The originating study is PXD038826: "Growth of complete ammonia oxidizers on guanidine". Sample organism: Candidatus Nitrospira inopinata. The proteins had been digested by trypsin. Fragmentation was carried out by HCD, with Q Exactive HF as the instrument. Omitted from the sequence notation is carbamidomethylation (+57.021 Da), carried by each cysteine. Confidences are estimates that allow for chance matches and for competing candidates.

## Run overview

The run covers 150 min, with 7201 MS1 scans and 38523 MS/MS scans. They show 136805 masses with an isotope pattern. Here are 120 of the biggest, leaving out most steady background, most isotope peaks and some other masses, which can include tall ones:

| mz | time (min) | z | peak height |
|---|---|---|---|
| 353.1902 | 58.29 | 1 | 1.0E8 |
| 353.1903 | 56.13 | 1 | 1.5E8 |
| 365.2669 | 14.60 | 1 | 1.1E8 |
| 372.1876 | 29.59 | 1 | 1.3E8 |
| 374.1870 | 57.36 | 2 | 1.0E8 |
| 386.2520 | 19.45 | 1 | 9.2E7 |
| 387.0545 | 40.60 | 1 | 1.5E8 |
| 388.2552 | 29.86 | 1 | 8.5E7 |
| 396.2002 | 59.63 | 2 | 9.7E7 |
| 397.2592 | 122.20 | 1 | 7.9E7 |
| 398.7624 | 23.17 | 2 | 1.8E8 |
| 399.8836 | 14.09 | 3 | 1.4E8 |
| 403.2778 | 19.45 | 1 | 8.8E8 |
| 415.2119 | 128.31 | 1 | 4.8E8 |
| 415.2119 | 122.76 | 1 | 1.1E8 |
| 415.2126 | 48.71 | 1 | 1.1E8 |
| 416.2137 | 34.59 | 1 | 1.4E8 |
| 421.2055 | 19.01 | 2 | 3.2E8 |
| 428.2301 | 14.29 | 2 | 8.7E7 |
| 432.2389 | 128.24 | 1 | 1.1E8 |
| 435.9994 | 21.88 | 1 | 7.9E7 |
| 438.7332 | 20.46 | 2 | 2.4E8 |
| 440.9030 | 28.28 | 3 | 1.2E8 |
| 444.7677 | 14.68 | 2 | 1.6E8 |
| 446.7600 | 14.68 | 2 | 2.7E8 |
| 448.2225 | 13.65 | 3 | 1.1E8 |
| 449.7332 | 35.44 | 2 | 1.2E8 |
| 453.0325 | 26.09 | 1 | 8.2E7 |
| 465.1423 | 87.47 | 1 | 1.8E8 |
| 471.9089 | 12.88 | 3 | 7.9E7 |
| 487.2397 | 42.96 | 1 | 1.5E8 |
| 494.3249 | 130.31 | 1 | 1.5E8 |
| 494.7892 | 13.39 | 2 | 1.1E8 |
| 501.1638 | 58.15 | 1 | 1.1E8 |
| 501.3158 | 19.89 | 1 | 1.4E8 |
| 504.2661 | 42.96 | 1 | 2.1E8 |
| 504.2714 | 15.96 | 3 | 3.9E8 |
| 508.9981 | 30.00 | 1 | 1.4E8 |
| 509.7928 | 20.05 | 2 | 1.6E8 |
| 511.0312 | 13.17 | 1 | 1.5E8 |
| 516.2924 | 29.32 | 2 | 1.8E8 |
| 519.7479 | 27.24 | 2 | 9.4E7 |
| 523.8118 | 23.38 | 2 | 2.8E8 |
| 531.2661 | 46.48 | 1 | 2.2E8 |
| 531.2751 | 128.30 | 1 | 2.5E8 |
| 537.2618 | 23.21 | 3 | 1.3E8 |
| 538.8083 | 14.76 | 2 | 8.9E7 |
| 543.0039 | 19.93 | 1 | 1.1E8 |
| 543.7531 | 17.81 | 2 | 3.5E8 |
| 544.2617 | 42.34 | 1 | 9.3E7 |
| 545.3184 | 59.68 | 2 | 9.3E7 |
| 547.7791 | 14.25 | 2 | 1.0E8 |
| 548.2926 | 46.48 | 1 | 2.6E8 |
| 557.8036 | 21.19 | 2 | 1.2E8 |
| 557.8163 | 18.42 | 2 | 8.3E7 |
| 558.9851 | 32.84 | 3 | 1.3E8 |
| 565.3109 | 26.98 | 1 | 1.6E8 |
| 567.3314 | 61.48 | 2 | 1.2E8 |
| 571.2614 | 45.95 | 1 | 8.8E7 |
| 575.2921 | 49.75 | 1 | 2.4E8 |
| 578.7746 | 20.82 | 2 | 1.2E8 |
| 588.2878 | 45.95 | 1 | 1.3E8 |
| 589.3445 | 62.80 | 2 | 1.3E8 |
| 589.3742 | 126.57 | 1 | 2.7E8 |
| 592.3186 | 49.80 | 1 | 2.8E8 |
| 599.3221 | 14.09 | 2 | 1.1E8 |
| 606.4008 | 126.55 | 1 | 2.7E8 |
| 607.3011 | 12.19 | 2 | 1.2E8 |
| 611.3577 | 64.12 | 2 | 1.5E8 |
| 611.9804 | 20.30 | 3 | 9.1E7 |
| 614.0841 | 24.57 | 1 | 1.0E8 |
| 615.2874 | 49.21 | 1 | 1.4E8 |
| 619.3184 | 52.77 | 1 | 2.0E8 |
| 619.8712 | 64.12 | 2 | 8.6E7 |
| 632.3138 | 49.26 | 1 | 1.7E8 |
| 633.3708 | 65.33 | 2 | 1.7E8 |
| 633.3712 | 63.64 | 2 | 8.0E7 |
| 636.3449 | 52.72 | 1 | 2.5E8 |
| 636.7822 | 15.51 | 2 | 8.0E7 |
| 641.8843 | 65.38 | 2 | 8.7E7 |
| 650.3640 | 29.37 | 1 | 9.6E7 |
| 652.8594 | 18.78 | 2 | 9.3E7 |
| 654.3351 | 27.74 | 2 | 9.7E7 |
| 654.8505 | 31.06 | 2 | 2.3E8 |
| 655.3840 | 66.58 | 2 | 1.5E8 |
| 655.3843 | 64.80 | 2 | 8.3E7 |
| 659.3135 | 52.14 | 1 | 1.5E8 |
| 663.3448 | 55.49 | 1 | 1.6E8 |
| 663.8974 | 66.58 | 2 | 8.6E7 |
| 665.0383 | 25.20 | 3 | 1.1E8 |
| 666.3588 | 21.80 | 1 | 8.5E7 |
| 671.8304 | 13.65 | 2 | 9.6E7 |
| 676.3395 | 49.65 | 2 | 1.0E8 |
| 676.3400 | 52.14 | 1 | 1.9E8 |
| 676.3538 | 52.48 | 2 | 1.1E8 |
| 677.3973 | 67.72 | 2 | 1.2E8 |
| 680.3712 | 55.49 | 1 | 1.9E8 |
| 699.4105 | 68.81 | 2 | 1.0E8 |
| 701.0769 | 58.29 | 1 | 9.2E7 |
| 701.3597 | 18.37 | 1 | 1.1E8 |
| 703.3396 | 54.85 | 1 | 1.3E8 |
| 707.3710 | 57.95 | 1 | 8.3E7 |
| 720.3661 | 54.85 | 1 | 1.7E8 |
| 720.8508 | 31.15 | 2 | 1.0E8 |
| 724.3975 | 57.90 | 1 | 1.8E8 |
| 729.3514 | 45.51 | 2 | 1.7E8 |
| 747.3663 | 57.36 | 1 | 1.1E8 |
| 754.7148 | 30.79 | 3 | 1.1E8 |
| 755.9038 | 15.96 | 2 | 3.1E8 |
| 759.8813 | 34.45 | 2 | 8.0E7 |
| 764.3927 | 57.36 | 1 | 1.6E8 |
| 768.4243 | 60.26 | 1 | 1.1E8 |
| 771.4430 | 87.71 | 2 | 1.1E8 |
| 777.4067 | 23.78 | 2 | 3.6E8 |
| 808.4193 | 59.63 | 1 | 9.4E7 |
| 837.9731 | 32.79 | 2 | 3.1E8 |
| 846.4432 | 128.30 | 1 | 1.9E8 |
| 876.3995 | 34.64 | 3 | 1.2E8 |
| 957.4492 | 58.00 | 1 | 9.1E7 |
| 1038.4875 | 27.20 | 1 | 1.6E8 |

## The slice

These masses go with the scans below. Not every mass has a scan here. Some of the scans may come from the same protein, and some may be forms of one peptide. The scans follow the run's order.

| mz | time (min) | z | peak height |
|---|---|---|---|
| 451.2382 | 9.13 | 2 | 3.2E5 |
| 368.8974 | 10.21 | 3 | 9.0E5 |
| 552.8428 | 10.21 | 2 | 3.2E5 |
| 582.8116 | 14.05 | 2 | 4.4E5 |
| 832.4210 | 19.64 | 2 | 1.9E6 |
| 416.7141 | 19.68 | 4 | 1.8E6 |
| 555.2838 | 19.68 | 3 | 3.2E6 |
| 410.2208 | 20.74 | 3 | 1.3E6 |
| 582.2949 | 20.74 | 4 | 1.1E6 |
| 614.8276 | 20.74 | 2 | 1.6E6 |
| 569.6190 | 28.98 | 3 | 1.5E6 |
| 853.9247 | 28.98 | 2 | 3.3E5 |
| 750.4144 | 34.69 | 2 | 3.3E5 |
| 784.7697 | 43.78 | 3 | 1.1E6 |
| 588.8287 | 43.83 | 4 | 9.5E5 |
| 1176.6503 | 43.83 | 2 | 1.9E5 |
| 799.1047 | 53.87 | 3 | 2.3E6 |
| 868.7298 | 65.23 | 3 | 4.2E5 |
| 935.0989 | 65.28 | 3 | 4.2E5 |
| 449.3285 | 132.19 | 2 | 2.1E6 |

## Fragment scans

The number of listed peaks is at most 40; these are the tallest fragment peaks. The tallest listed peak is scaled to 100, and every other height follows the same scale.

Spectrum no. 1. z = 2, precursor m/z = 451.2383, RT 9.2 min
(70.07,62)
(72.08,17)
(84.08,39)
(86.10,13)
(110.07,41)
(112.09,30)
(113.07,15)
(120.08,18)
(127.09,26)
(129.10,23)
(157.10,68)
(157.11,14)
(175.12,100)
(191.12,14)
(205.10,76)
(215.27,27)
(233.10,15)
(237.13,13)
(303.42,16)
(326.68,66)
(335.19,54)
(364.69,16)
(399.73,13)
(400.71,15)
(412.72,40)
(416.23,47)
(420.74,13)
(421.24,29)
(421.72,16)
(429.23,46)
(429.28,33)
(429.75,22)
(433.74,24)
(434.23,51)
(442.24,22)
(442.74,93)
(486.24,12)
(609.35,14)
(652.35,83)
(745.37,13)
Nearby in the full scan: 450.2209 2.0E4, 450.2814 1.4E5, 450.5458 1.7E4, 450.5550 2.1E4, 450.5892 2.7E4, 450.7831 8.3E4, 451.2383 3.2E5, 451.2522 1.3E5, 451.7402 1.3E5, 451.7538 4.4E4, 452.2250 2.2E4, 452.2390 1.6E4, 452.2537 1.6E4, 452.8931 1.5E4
Fragment matches: 175.12 (y1) | 416.23 (y4) | 335.19 (y6 2+) | 400.71 (y7 2+) | 233.10 (b2) | 157.11 (y1-H2O) | 652.35 (y6-NH3) | 326.68 (y6-NH3 2+) | 205.10 (a2) | 70.07 (immonium P) | 112.09 (immonium R-NH3)
Ranking: {"TMPRPSGR": "75%", "something else": "25%"}
Protein: DEAD-box ATP-dependent RNA helicase RhpA (deaD, A0A0S4KNF9, Candidatus Nitrospira), if the peptide is right

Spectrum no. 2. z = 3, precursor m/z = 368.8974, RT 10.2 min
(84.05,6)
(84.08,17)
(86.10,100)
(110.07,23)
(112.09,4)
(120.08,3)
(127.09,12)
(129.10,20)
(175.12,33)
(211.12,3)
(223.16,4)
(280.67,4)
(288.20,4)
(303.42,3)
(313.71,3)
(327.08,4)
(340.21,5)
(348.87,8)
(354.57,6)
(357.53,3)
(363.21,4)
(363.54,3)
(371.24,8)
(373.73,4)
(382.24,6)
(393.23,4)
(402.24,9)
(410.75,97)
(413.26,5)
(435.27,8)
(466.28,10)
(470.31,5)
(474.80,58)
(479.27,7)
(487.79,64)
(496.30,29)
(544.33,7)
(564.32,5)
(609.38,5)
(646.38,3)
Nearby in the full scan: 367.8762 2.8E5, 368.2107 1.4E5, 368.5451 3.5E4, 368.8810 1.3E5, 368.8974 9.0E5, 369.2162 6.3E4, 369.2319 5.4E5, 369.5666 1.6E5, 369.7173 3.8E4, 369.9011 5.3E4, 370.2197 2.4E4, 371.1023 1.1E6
Fragment matches: 175.12 (y1) | 371.24 (y3) | 470.31 (y4) | 313.71 (y5 2+) | 382.24 (y6 2+) | 410.75 (y7 2+) | 474.80 (y8 2+) | 479.27 (b4) | 609.38 (y5-NH3) | 373.73 (y6-NH3 2+) | 402.24 (y7-NH3 2+) | 466.28 (y8-NH3 2+) | 129.10 (a1) | 84.08 (immonium K-NH3) | 86.10 (immonium L/I) | 110.07 (immonium H) | 112.09 (immonium R-NH3)
Ranking: {"(carb)-IKGHRVPVR": "70%", "IK(carb)GHRVPVR": "20%"}
Protein: DEAD-box ATP-dependent RNA helicase RhpA (deaD, A0A0S4KNF9, Candidatus Nitrospira)

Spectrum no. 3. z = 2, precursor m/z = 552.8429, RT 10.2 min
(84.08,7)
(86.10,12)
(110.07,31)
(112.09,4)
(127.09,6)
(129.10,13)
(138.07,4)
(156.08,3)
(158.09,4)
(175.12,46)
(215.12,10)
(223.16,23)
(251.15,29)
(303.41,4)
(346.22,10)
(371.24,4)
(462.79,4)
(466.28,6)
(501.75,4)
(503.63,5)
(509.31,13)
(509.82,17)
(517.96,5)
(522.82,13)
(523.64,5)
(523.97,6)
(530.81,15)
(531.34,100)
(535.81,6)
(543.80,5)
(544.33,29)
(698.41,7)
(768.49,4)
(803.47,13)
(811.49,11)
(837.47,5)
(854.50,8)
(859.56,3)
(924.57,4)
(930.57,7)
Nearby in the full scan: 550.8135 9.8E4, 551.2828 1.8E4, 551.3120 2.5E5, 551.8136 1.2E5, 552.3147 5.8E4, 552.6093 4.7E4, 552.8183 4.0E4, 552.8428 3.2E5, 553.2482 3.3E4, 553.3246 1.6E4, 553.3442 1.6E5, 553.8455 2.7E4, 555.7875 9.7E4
Fragment matches: none made
Ranking: not identified

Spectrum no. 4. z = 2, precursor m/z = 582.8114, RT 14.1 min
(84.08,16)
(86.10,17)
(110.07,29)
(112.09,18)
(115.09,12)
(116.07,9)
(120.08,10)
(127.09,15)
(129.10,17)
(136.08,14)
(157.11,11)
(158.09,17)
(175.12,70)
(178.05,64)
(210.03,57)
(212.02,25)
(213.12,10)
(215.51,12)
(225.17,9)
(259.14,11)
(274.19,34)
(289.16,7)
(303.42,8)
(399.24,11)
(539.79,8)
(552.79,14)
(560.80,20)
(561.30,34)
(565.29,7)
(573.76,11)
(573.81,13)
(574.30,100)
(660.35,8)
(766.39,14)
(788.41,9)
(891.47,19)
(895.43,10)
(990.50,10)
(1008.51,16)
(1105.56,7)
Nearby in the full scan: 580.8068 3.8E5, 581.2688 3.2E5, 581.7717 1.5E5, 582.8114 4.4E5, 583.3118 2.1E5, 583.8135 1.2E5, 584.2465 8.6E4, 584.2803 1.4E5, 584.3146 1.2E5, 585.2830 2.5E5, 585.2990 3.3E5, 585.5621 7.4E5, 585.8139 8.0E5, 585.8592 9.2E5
Fragment matches: 175.12 (y1) | 766.39 (y6) | 895.43 (y7) | 1008.51 (y8) | 399.24 (b3) | 660.35 (b5) | 788.41 (b6) | 990.50 (b8) | 157.11 (y1-H2O) | 158.09 (y1-NH3) | 259.14 (y2-NH3) | 573.81 (parent-H2O 2+) | 574.30 (parent-NH3 2+) | 86.10 (immonium L/I) | 112.09 (immonium R-NH3) | 120.08 (immonium F)
Ranking: {"RLEFNQTTR": "99%"}
Protein: DEAD-box ATP-dependent RNA helicase RhpA (deaD, A0A0S4KNF9, Candidatus Nitrospira)

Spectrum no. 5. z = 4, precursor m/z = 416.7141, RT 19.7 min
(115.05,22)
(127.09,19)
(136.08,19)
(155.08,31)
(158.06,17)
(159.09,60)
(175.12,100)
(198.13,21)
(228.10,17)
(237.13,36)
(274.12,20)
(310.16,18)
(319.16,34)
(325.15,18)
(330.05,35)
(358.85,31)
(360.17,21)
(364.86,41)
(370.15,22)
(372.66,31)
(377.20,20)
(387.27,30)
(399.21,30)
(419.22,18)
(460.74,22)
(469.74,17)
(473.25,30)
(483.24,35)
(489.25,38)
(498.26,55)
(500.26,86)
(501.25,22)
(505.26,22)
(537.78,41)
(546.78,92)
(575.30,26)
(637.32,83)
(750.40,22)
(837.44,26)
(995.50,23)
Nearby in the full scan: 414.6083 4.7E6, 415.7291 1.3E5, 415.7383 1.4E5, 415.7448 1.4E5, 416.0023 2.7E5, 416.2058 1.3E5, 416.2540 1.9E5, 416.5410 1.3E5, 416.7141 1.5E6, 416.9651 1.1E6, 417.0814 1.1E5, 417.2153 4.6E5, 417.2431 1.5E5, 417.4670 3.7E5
Fragment matches: 175.12 (y1) | 399.21 (y3) | 500.26 (y4) | 637.32 (y5) | 319.16 (y5 2+) | 750.40 (y6) | 837.44 (y7) | 419.22 (y7 2+) | 469.74 (y8 2+) | 995.50 (y9) | 498.26 (y9 2+) | 546.78 (y10 2+) | 364.86 (y10 3+) | 115.05 (b2) | 501.25 (b5) | 310.16 (y5-H2O 2+) | 460.74 (y8-H2O 2+) | 489.25 (y9-H2O 2+) | 537.78 (y10-H2O 2+) | 370.15 (b4-H2O) | 483.24 (b5-H2O) | 473.25 (a5) | 127.09 (PG-CO internal) | 155.08 (PG internal) | 274.12 (SW internal) | 159.09 (immonium W)
Ranking: {"GGSWLAPGTSLHTSHR": "99%"}
Protein: Sulfatase-modifying factor enzyme-like domain-containing protein (NITINOP_1133, A0A0S4KNT7, Candidatus Nitrospira)

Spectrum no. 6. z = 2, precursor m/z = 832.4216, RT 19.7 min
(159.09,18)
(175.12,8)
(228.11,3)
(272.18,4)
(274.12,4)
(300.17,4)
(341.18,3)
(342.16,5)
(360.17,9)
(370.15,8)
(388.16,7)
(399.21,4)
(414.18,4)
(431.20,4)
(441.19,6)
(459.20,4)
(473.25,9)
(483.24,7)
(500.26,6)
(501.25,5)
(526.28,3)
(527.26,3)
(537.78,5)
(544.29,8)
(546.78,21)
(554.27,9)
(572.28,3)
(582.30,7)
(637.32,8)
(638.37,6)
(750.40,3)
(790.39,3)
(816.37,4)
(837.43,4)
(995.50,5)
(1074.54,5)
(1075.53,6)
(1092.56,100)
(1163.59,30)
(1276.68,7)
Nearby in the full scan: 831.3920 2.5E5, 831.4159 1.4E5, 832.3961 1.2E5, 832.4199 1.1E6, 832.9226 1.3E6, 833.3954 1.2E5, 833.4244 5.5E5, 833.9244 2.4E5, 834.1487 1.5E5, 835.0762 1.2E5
Same neutral mass as scan 5, in a different charge state and at about the same time. Shared peaks include that scan's y1, y3, y4, y5, y6, y7, y9 and y10 2+.
Fragment matches: 175.12 (y1) | 399.21 (y3) | 500.26 (y4) | 637.32 (y5) | 750.40 (y6) | 837.43 (y7) | 995.50 (y9) | 1092.56 (y10) | 546.78 (y10 2+) | 1163.59 (y11) | 582.30 (y11 2+) | 1276.68 (y12) | 388.16 (b4) | 501.25 (b5) | 572.28 (b6) | 1074.54 (y10-H2O) | 1075.53 (y10-NH3) | 537.78 (y10-H2O 2+) | 370.15 (b4-H2O) | 483.24 (b5-H2O) | 554.27 (b6-H2O) | 360.17 (a4) | 473.25 (a5) | 544.29 (a6) | 272.18 (WL-CO internal) | 274.12 (SW internal) | 300.17 (WL internal) | 159.09 (immonium W)
Ranking: {"GGSWLAPGTSLHTSHR": "99%"}
Protein: Sulfatase-modifying factor enzyme-like domain-containing protein (NITINOP_1133, A0A0S4KNT7, Candidatus Nitrospira)

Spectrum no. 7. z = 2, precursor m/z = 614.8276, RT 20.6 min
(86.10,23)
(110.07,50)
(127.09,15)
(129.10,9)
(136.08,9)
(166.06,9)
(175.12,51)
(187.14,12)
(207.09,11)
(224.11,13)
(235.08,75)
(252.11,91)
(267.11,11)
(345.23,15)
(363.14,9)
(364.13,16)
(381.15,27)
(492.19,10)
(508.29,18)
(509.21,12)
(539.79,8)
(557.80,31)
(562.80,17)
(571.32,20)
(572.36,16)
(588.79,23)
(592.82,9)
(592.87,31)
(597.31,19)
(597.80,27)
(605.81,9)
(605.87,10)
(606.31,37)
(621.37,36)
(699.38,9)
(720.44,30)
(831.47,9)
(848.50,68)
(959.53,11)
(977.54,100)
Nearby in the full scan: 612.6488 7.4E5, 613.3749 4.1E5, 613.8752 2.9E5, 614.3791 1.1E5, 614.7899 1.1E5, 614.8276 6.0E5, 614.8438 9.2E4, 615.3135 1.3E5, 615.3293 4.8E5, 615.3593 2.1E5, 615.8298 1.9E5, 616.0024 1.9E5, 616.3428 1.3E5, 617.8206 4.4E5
Fragment matches: 175.12 (y1) | 345.23 (y3) | 508.29 (y4) | 621.37 (y5) | 720.44 (y6) | 848.50 (y7) | 977.54 (y8) | 557.80 (y9 2+) | 252.11 (b2) | 381.15 (b3) | 509.21 (b4) | 831.47 (y7-NH3) | 959.53 (y8-H2O) | 235.08 (b2-NH3) | 363.14 (b3-H2O) | 364.13 (b3-NH3) | 492.19 (b4-NH3) | 224.11 (a2) | 606.31 (parent-NH3 2+) | 267.11 (HE internal) | 86.10 (immonium L/I) | 110.07 (immonium H) | 136.08 (immonium Y)
Ranking: {"NHEQVLYGLR": "99%"}
Protein: THAP4-like heme-binding domain-containing protein (NITINOP_2014, A0A0S4KV24, Candidatus Nitrospira)

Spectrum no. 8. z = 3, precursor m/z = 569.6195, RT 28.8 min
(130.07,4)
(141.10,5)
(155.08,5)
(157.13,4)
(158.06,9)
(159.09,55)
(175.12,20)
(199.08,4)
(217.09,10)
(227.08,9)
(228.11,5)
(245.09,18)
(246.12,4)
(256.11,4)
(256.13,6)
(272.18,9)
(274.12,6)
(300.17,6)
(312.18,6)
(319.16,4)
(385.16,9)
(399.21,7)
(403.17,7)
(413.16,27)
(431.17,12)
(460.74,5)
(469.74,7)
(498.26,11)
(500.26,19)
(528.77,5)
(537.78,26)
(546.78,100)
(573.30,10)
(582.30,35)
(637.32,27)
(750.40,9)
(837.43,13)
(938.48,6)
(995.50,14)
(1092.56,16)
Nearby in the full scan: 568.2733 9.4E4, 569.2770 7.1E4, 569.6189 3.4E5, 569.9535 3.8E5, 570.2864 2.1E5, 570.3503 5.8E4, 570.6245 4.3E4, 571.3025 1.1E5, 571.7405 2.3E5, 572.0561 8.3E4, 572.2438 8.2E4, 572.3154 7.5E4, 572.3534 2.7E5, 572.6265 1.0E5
Compared with scan 6, the neutral mass is about 43.01 Da heavier. Shared peaks include scan 6's y4, y5, y6, y7, y9, y10, y10 2+ and y11 2+. Moved by the same mass: scan 6's b4 to 431.17.
Fragment matches: 175.12 (y1) | 312.18 (y2) | 399.21 (y3) | 500.26 (y4) | 637.32 (y5) | 319.16 (y5 2+) | 750.40 (y6) | 837.43 (y7) | 938.48 (y8) | 469.74 (y8 2+) | 995.50 (y9) | 498.26 (y9 2+) | 1092.56 (y10) | 546.78 (y10 2+) | 582.30 (y11 2+) | 158.06 (b2) | 245.09 (b3) | 431.17 (b4) | 460.74 (y8-H2O 2+) | 537.78 (y10-H2O 2+) | 573.30 (y11-H2O 2+) | 227.08 (b3-H2O) | 413.16 (b4-H2O) | 217.09 (a3) | 403.17 (a4) | 155.08 (PG internal) | 246.12 (SW-CO internal) | 256.11 (SW-H2O internal) | 256.13 (PGT internal) | 272.18 (WL-CO internal) | 274.12 (SW internal) | 300.17 (WL internal) | 159.09 (immonium W)
Ranking: {"(carb)-GGSWLAPGTSLHTSHR": "90%"}
Protein: Sulfatase-modifying factor enzyme-like domain-containing protein (NITINOP_1133, A0A0S4KNT7, Candidatus Nitrospira)

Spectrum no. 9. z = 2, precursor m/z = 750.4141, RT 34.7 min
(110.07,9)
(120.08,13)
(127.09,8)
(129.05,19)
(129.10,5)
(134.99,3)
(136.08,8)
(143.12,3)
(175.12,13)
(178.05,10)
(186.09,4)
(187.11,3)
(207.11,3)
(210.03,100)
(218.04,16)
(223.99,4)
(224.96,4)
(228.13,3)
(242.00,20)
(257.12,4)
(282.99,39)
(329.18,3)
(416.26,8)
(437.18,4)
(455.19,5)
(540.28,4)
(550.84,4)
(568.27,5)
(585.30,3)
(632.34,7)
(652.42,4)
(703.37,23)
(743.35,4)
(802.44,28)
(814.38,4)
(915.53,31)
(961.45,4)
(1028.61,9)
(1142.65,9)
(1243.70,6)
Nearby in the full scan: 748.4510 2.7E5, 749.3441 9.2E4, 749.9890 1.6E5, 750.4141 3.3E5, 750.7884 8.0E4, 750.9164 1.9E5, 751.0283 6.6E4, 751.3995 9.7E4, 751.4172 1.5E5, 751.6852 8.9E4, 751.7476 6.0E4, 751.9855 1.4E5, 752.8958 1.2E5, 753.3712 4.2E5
Fragment matches: 175.12 (y1) | 416.26 (y4) | 632.34 (y6) | 703.37 (y7) | 802.44 (y8) | 915.53 (y9) | 1028.61 (y10) | 1142.65 (y11) | 1243.70 (y12) | 257.12 (b3) | 585.30 (b6) | 455.19 (b5-NH3) | 568.27 (b6-NH3) | 329.18 (TNL internal)
Ranking: {"AGQTNLLVATDVAAR": "99%"}
Protein: DEAD-box ATP-dependent RNA helicase RhpA (deaD, A0A0S4KNF9, Candidatus Nitrospira)

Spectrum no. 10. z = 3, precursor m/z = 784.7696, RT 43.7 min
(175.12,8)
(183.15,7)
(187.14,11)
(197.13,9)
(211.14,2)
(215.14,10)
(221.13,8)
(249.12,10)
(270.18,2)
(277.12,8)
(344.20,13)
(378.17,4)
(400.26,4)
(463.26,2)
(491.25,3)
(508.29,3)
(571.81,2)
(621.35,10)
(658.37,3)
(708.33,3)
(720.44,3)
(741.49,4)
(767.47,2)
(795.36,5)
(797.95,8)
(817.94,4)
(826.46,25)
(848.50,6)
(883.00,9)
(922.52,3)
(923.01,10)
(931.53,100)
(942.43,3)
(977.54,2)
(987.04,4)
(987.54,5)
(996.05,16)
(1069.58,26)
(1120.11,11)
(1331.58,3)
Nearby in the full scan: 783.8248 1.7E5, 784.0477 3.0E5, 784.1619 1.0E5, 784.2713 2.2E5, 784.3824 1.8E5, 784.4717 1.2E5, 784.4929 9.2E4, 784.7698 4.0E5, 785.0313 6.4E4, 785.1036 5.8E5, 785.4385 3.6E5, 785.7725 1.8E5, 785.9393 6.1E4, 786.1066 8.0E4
Against scan 7, the neutral mass is about 1123.65 Da heavier. Recurring here: scan 7's y1, y4, y6, y7 and y8.
Fragment matches: 175.12 (y1) | 508.29 (y4) | 720.44 (y6) | 848.50 (y7) | 977.54 (y8) | 797.95 (y13 2+) | 826.46 (y14 2+) | 883.00 (y15 2+) | 931.53 (y16 2+) | 996.05 (y17 2+) | 1069.58 (y18 2+) | 1120.11 (y19 2+) | 215.14 (b2) | 491.25 (b4) | 923.01 (b16 2+) | 817.94 (y14-NH3 2+) | 922.52 (y16-H2O 2+) | 987.04 (y17-H2O 2+) | 987.54 (y17-NH3 2+) | 197.13 (b2-H2O) | 344.20 (b3-H2O) | 187.14 (a2) | 463.26 (a4) | 183.15 (PI-CO internal) | 211.14 (PI internal) | 221.13 (TF-CO internal) | 249.12 (TF internal) | 277.12 (FE internal) | 378.17 (TFE internal)
Ranking: {"ITFEPIGPIRNHEQVLYGLR": "99%"}
Protein: THAP4-like heme-binding domain-containing protein (NITINOP_2014, A0A0S4KV24, Candidatus Nitrospira)

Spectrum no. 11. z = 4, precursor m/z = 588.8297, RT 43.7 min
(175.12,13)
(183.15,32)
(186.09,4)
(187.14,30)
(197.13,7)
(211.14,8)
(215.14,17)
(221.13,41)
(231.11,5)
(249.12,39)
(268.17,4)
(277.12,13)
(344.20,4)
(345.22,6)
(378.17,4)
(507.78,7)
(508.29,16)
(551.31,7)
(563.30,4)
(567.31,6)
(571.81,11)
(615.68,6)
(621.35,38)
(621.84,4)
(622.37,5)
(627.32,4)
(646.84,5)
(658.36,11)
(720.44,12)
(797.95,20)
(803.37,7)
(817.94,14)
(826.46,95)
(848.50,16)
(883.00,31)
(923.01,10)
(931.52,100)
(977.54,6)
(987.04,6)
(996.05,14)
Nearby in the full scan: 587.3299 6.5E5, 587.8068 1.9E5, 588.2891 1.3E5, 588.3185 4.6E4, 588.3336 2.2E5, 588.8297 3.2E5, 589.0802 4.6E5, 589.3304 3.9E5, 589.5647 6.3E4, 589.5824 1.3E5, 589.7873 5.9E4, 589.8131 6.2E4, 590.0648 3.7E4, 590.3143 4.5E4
The same neutral mass as scan 10, in a different charge state and at about the same time. Recurring here: that scan's y6, y7, y8, y13 2+, y14 2+, y15 2+, y16 2+ and y17 2+.
Fragment matches: 175.12 (y1) | 345.22 (y3) | 508.29 (y4) | 720.44 (y6) | 848.50 (y7) | 977.54 (y8) | 797.95 (y13 2+) | 826.46 (y14 2+) | 551.31 (y14 3+) | 883.00 (y15 2+) | 931.52 (y16 2+) | 621.35 (y16 3+) | 996.05 (y17 2+) | 215.14 (b2) | 923.01 (b16 2+) | 615.68 (b16 3+) | 817.94 (y14-NH3 2+) | 987.04 (y17-H2O 2+) | 197.13 (b2-H2O) | 344.20 (b3-H2O) | 187.14 (a2) | 183.15 (PI-CO internal) | 211.14 (PI internal) | 221.13 (TF-CO internal) | 231.11 (TF-H2O internal) | 249.12 (TF internal) | 268.17 (PIG internal) | 277.12 (FE internal) | 378.17 (TFE internal)
Ranking: {"ITFEPIGPIRNHEQVLYGLR": "99%"}
Protein: THAP4-like heme-binding domain-containing protein (NITINOP_2014, A0A0S4KV24, Candidatus Nitrospira)

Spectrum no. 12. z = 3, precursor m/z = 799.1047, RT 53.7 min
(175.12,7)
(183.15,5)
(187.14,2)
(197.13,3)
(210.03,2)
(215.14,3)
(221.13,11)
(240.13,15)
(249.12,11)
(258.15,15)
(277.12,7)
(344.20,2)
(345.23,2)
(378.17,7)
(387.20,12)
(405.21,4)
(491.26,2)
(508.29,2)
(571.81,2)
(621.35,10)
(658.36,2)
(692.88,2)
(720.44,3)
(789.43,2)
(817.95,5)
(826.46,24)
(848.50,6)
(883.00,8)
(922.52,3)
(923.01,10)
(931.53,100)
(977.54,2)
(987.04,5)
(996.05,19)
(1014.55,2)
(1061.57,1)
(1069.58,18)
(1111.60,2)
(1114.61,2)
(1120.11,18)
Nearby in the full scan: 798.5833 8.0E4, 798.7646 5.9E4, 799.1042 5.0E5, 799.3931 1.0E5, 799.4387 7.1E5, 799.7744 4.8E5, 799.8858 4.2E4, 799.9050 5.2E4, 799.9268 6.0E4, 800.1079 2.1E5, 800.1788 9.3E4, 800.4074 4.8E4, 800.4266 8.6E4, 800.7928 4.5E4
Against scan 11, this peptide measures about 43.00 Da heavier. Shared peaks include scan 11's y4, y6, y7, y8, y14 2+, y15 2+, y16 2+ and y17 2+. Moved by the same mass: scan 11's b2 to 258.15.
Fragment matches: 175.12 (y1) | 345.23 (y3) | 508.29 (y4) | 720.44 (y6) | 848.50 (y7) | 977.54 (y8) | 1114.61 (y9) | 692.88 (y11 2+) | 826.46 (y14 2+) | 883.00 (y15 2+) | 931.53 (y16 2+) | 996.05 (y17 2+) | 1069.58 (y18 2+) | 1120.11 (y19 2+) | 258.15 (b2) | 405.21 (b3) | 491.26 (y4-NH3) | 789.43 (y13-NH3 2+) | 817.95 (y14-NH3 2+) | 922.52 (y16-H2O 2+) | 923.01 (y16-NH3 2+) | 987.04 (y17-H2O 2+) | 1111.60 (y19-NH3 2+) | 240.13 (b2-H2O) | 387.20 (b3-H2O) | 221.13 (TF-CO internal) | 249.12 (TF internal) | 277.12 (FE internal) | 378.17 (TFE internal)
Ranking: {"(carb)-ITFEPIGPIRNHEQVLYGLR": "85%", "something else": "15%"}
Protein: THAP4-like heme-binding domain-containing protein (NITINOP_2014, A0A0S4KV24, Candidatus Nitrospira)

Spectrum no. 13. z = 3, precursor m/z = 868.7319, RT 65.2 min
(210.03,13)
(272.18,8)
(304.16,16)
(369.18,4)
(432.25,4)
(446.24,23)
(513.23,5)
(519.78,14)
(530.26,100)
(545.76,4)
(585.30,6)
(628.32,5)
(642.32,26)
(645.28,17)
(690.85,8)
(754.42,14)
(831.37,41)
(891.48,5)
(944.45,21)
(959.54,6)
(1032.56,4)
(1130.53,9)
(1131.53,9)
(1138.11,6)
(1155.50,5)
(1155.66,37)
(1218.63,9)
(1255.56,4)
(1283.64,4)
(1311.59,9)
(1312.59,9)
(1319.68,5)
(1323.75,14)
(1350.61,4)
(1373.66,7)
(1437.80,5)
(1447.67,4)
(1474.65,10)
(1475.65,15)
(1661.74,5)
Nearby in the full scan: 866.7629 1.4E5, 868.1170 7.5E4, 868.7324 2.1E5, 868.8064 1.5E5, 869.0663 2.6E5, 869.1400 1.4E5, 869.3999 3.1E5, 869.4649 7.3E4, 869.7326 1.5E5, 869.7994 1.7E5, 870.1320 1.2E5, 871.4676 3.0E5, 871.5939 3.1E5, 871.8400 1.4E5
Fragment matches: 304.16 (y2) | 530.26 (y4) | 645.28 (y5) | 831.37 (y6) | 944.45 (y7) | 1130.53 (y8) | 1350.61 (y10) | 1155.50 (b10) | 1311.59 (b12) | 1474.65 (b13) | 513.23 (y4-NH3) | 1131.53 (y8 isotope) | 1312.59 (b12 isotope) | 1475.65 (b13 isotope)
Ranking: {"IGETDPFHEEVGYWLWDPEER": "90%"}
Protein: THAP4-like heme-binding domain-containing protein (NITINOP_2014, A0A0S4KV24, Candidatus Nitrospira)

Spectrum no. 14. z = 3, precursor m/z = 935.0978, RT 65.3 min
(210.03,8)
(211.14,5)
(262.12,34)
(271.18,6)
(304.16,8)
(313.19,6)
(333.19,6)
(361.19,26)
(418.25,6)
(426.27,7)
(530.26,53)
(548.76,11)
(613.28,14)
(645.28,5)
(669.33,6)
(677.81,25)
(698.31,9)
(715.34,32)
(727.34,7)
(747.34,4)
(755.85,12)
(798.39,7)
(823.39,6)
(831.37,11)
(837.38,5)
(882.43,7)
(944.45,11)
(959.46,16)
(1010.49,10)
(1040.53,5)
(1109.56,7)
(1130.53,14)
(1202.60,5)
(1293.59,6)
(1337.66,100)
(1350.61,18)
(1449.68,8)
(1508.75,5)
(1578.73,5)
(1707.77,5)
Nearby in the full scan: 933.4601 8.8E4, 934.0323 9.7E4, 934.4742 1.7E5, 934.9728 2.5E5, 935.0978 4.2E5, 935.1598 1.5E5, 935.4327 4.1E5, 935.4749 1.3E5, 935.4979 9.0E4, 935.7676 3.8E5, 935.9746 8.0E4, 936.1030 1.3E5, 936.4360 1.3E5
Against scan 13, this peptide measures about 199.10 Da heavier. The peaks in common include scan 13's y2, y4, y5, y6, y7, y8 and y10.
Fragment matches: 304.16 (y2) | 530.26 (y4) | 645.28 (y5) | 831.37 (y6) | 944.45 (y7) | 1130.53 (y8) | 1293.59 (y9) | 1350.61 (y10) | 1449.68 (y11) | 1578.73 (y12) | 1707.77 (y13) | 715.34 (b6) | 959.46 (b8) | 548.76 (b9 2+) | 613.28 (b10 2+) | 677.81 (b11 2+) | 727.34 (b12 2+) | 755.85 (b13 2+) | 837.38 (b14 2+) | 698.31 (b6-NH3) | 747.34 (b13-NH3 2+)
Ranking: {"(carb)-RIGETDPFHEEVGYWLWDPEER": "80%", "something else": "20%"}
Protein: THAP4-like heme-binding domain-containing protein (NITINOP_2014, A0A0S4KV24, Candidatus Nitrospira), if the peptide is right

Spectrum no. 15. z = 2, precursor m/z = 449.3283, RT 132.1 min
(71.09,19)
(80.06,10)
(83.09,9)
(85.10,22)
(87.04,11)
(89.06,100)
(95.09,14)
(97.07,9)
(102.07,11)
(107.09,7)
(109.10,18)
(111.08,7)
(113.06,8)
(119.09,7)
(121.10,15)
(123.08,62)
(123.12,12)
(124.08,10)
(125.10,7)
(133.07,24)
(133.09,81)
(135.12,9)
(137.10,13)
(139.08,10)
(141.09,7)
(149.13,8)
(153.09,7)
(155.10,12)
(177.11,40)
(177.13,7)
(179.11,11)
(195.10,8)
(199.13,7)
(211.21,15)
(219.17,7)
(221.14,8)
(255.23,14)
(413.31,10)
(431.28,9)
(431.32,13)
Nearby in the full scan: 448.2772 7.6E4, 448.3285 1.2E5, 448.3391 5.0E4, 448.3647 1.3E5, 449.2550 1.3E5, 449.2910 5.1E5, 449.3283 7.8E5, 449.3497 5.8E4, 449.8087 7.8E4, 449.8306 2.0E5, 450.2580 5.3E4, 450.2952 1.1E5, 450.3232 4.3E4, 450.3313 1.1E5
Fragment matches: none made
Ranking: no confident match

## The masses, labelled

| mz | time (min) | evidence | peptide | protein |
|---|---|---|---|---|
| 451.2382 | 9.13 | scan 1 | TMPRPSGR (uncertain) | deaD, if the peptide is right |
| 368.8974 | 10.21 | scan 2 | (carb)-IKGHRVPVR (site uncertain) | deaD |
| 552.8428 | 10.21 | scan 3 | unknown | - |
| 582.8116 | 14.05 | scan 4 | RLEFNQTTR | deaD |
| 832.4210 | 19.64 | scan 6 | GGSWLAPGTSLHTSHR | Sulfatase-modifying factor enzyme-like domain-containing protein (A0A0S4KNT7) |
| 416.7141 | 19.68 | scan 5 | GGSWLAPGTSLHTSHR | Sulfatase-modifying factor enzyme-like domain-containing protein (A0A0S4KNT7) |
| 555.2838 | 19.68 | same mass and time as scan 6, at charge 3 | GGSWLAPGTSLHTSHR | Sulfatase-modifying factor enzyme-like domain-containing protein (A0A0S4KNT7) |
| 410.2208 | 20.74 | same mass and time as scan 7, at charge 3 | NHEQVLYGLR | THAP4-like heme-binding domain-containing protein (A0A0S4KV24) |
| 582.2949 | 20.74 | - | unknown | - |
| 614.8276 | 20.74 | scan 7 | NHEQVLYGLR | THAP4-like heme-binding domain-containing protein (A0A0S4KV24) |
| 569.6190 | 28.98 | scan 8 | (carb)-GGSWLAPGTSLHTSHR | Sulfatase-modifying factor enzyme-like domain-containing protein (A0A0S4KNT7) |
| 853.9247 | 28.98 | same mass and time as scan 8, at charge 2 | (carb)-GGSWLAPGTSLHTSHR | Sulfatase-modifying factor enzyme-like domain-containing protein (A0A0S4KNT7) |
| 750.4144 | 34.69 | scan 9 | AGQTNLLVATDVAAR | deaD |
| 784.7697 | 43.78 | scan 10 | ITFEPIGPIRNHEQVLYGLR | THAP4-like heme-binding domain-containing protein (A0A0S4KV24) |
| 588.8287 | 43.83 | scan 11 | ITFEPIGPIRNHEQVLYGLR | THAP4-like heme-binding domain-containing protein (A0A0S4KV24) |
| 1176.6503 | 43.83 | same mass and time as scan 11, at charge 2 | ITFEPIGPIRNHEQVLYGLR | THAP4-like heme-binding domain-containing protein (A0A0S4KV24) |
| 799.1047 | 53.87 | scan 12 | (carb)-ITFEPIGPIRNHEQVLYGLR | THAP4-like heme-binding domain-containing protein (A0A0S4KV24) |
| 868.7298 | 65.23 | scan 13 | IGETDPFHEEVGYWLWDPEER | THAP4-like heme-binding domain-containing protein (A0A0S4KV24) |
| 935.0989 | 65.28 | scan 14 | (carb)-RIGETDPFHEEVGYWLWDPEER (uncertain) | THAP4-like heme-binding domain-containing protein (A0A0S4KV24), if the peptide is right |
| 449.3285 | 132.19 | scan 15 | unknown | - |

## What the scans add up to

- Scans 2, 4 and 9: 3 peptides of DEAD-box ATP-dependent RNA helicase RhpA (deaD, A0A0S4KNF9, Candidatus Nitrospira). These scans cover residues 309-323, 463-471 and 573-581 of its 590 residues. Scan 1 may belong here too.
- Scans 7, 10, 11, 12 and 13: 3 peptides of THAP4-like heme-binding domain-containing protein (NITINOP_2014, A0A0S4KV24, Candidatus Nitrospira). These scans cover residues 44-63 and 71-91 of its 188 residues. Scan 14 may belong here too.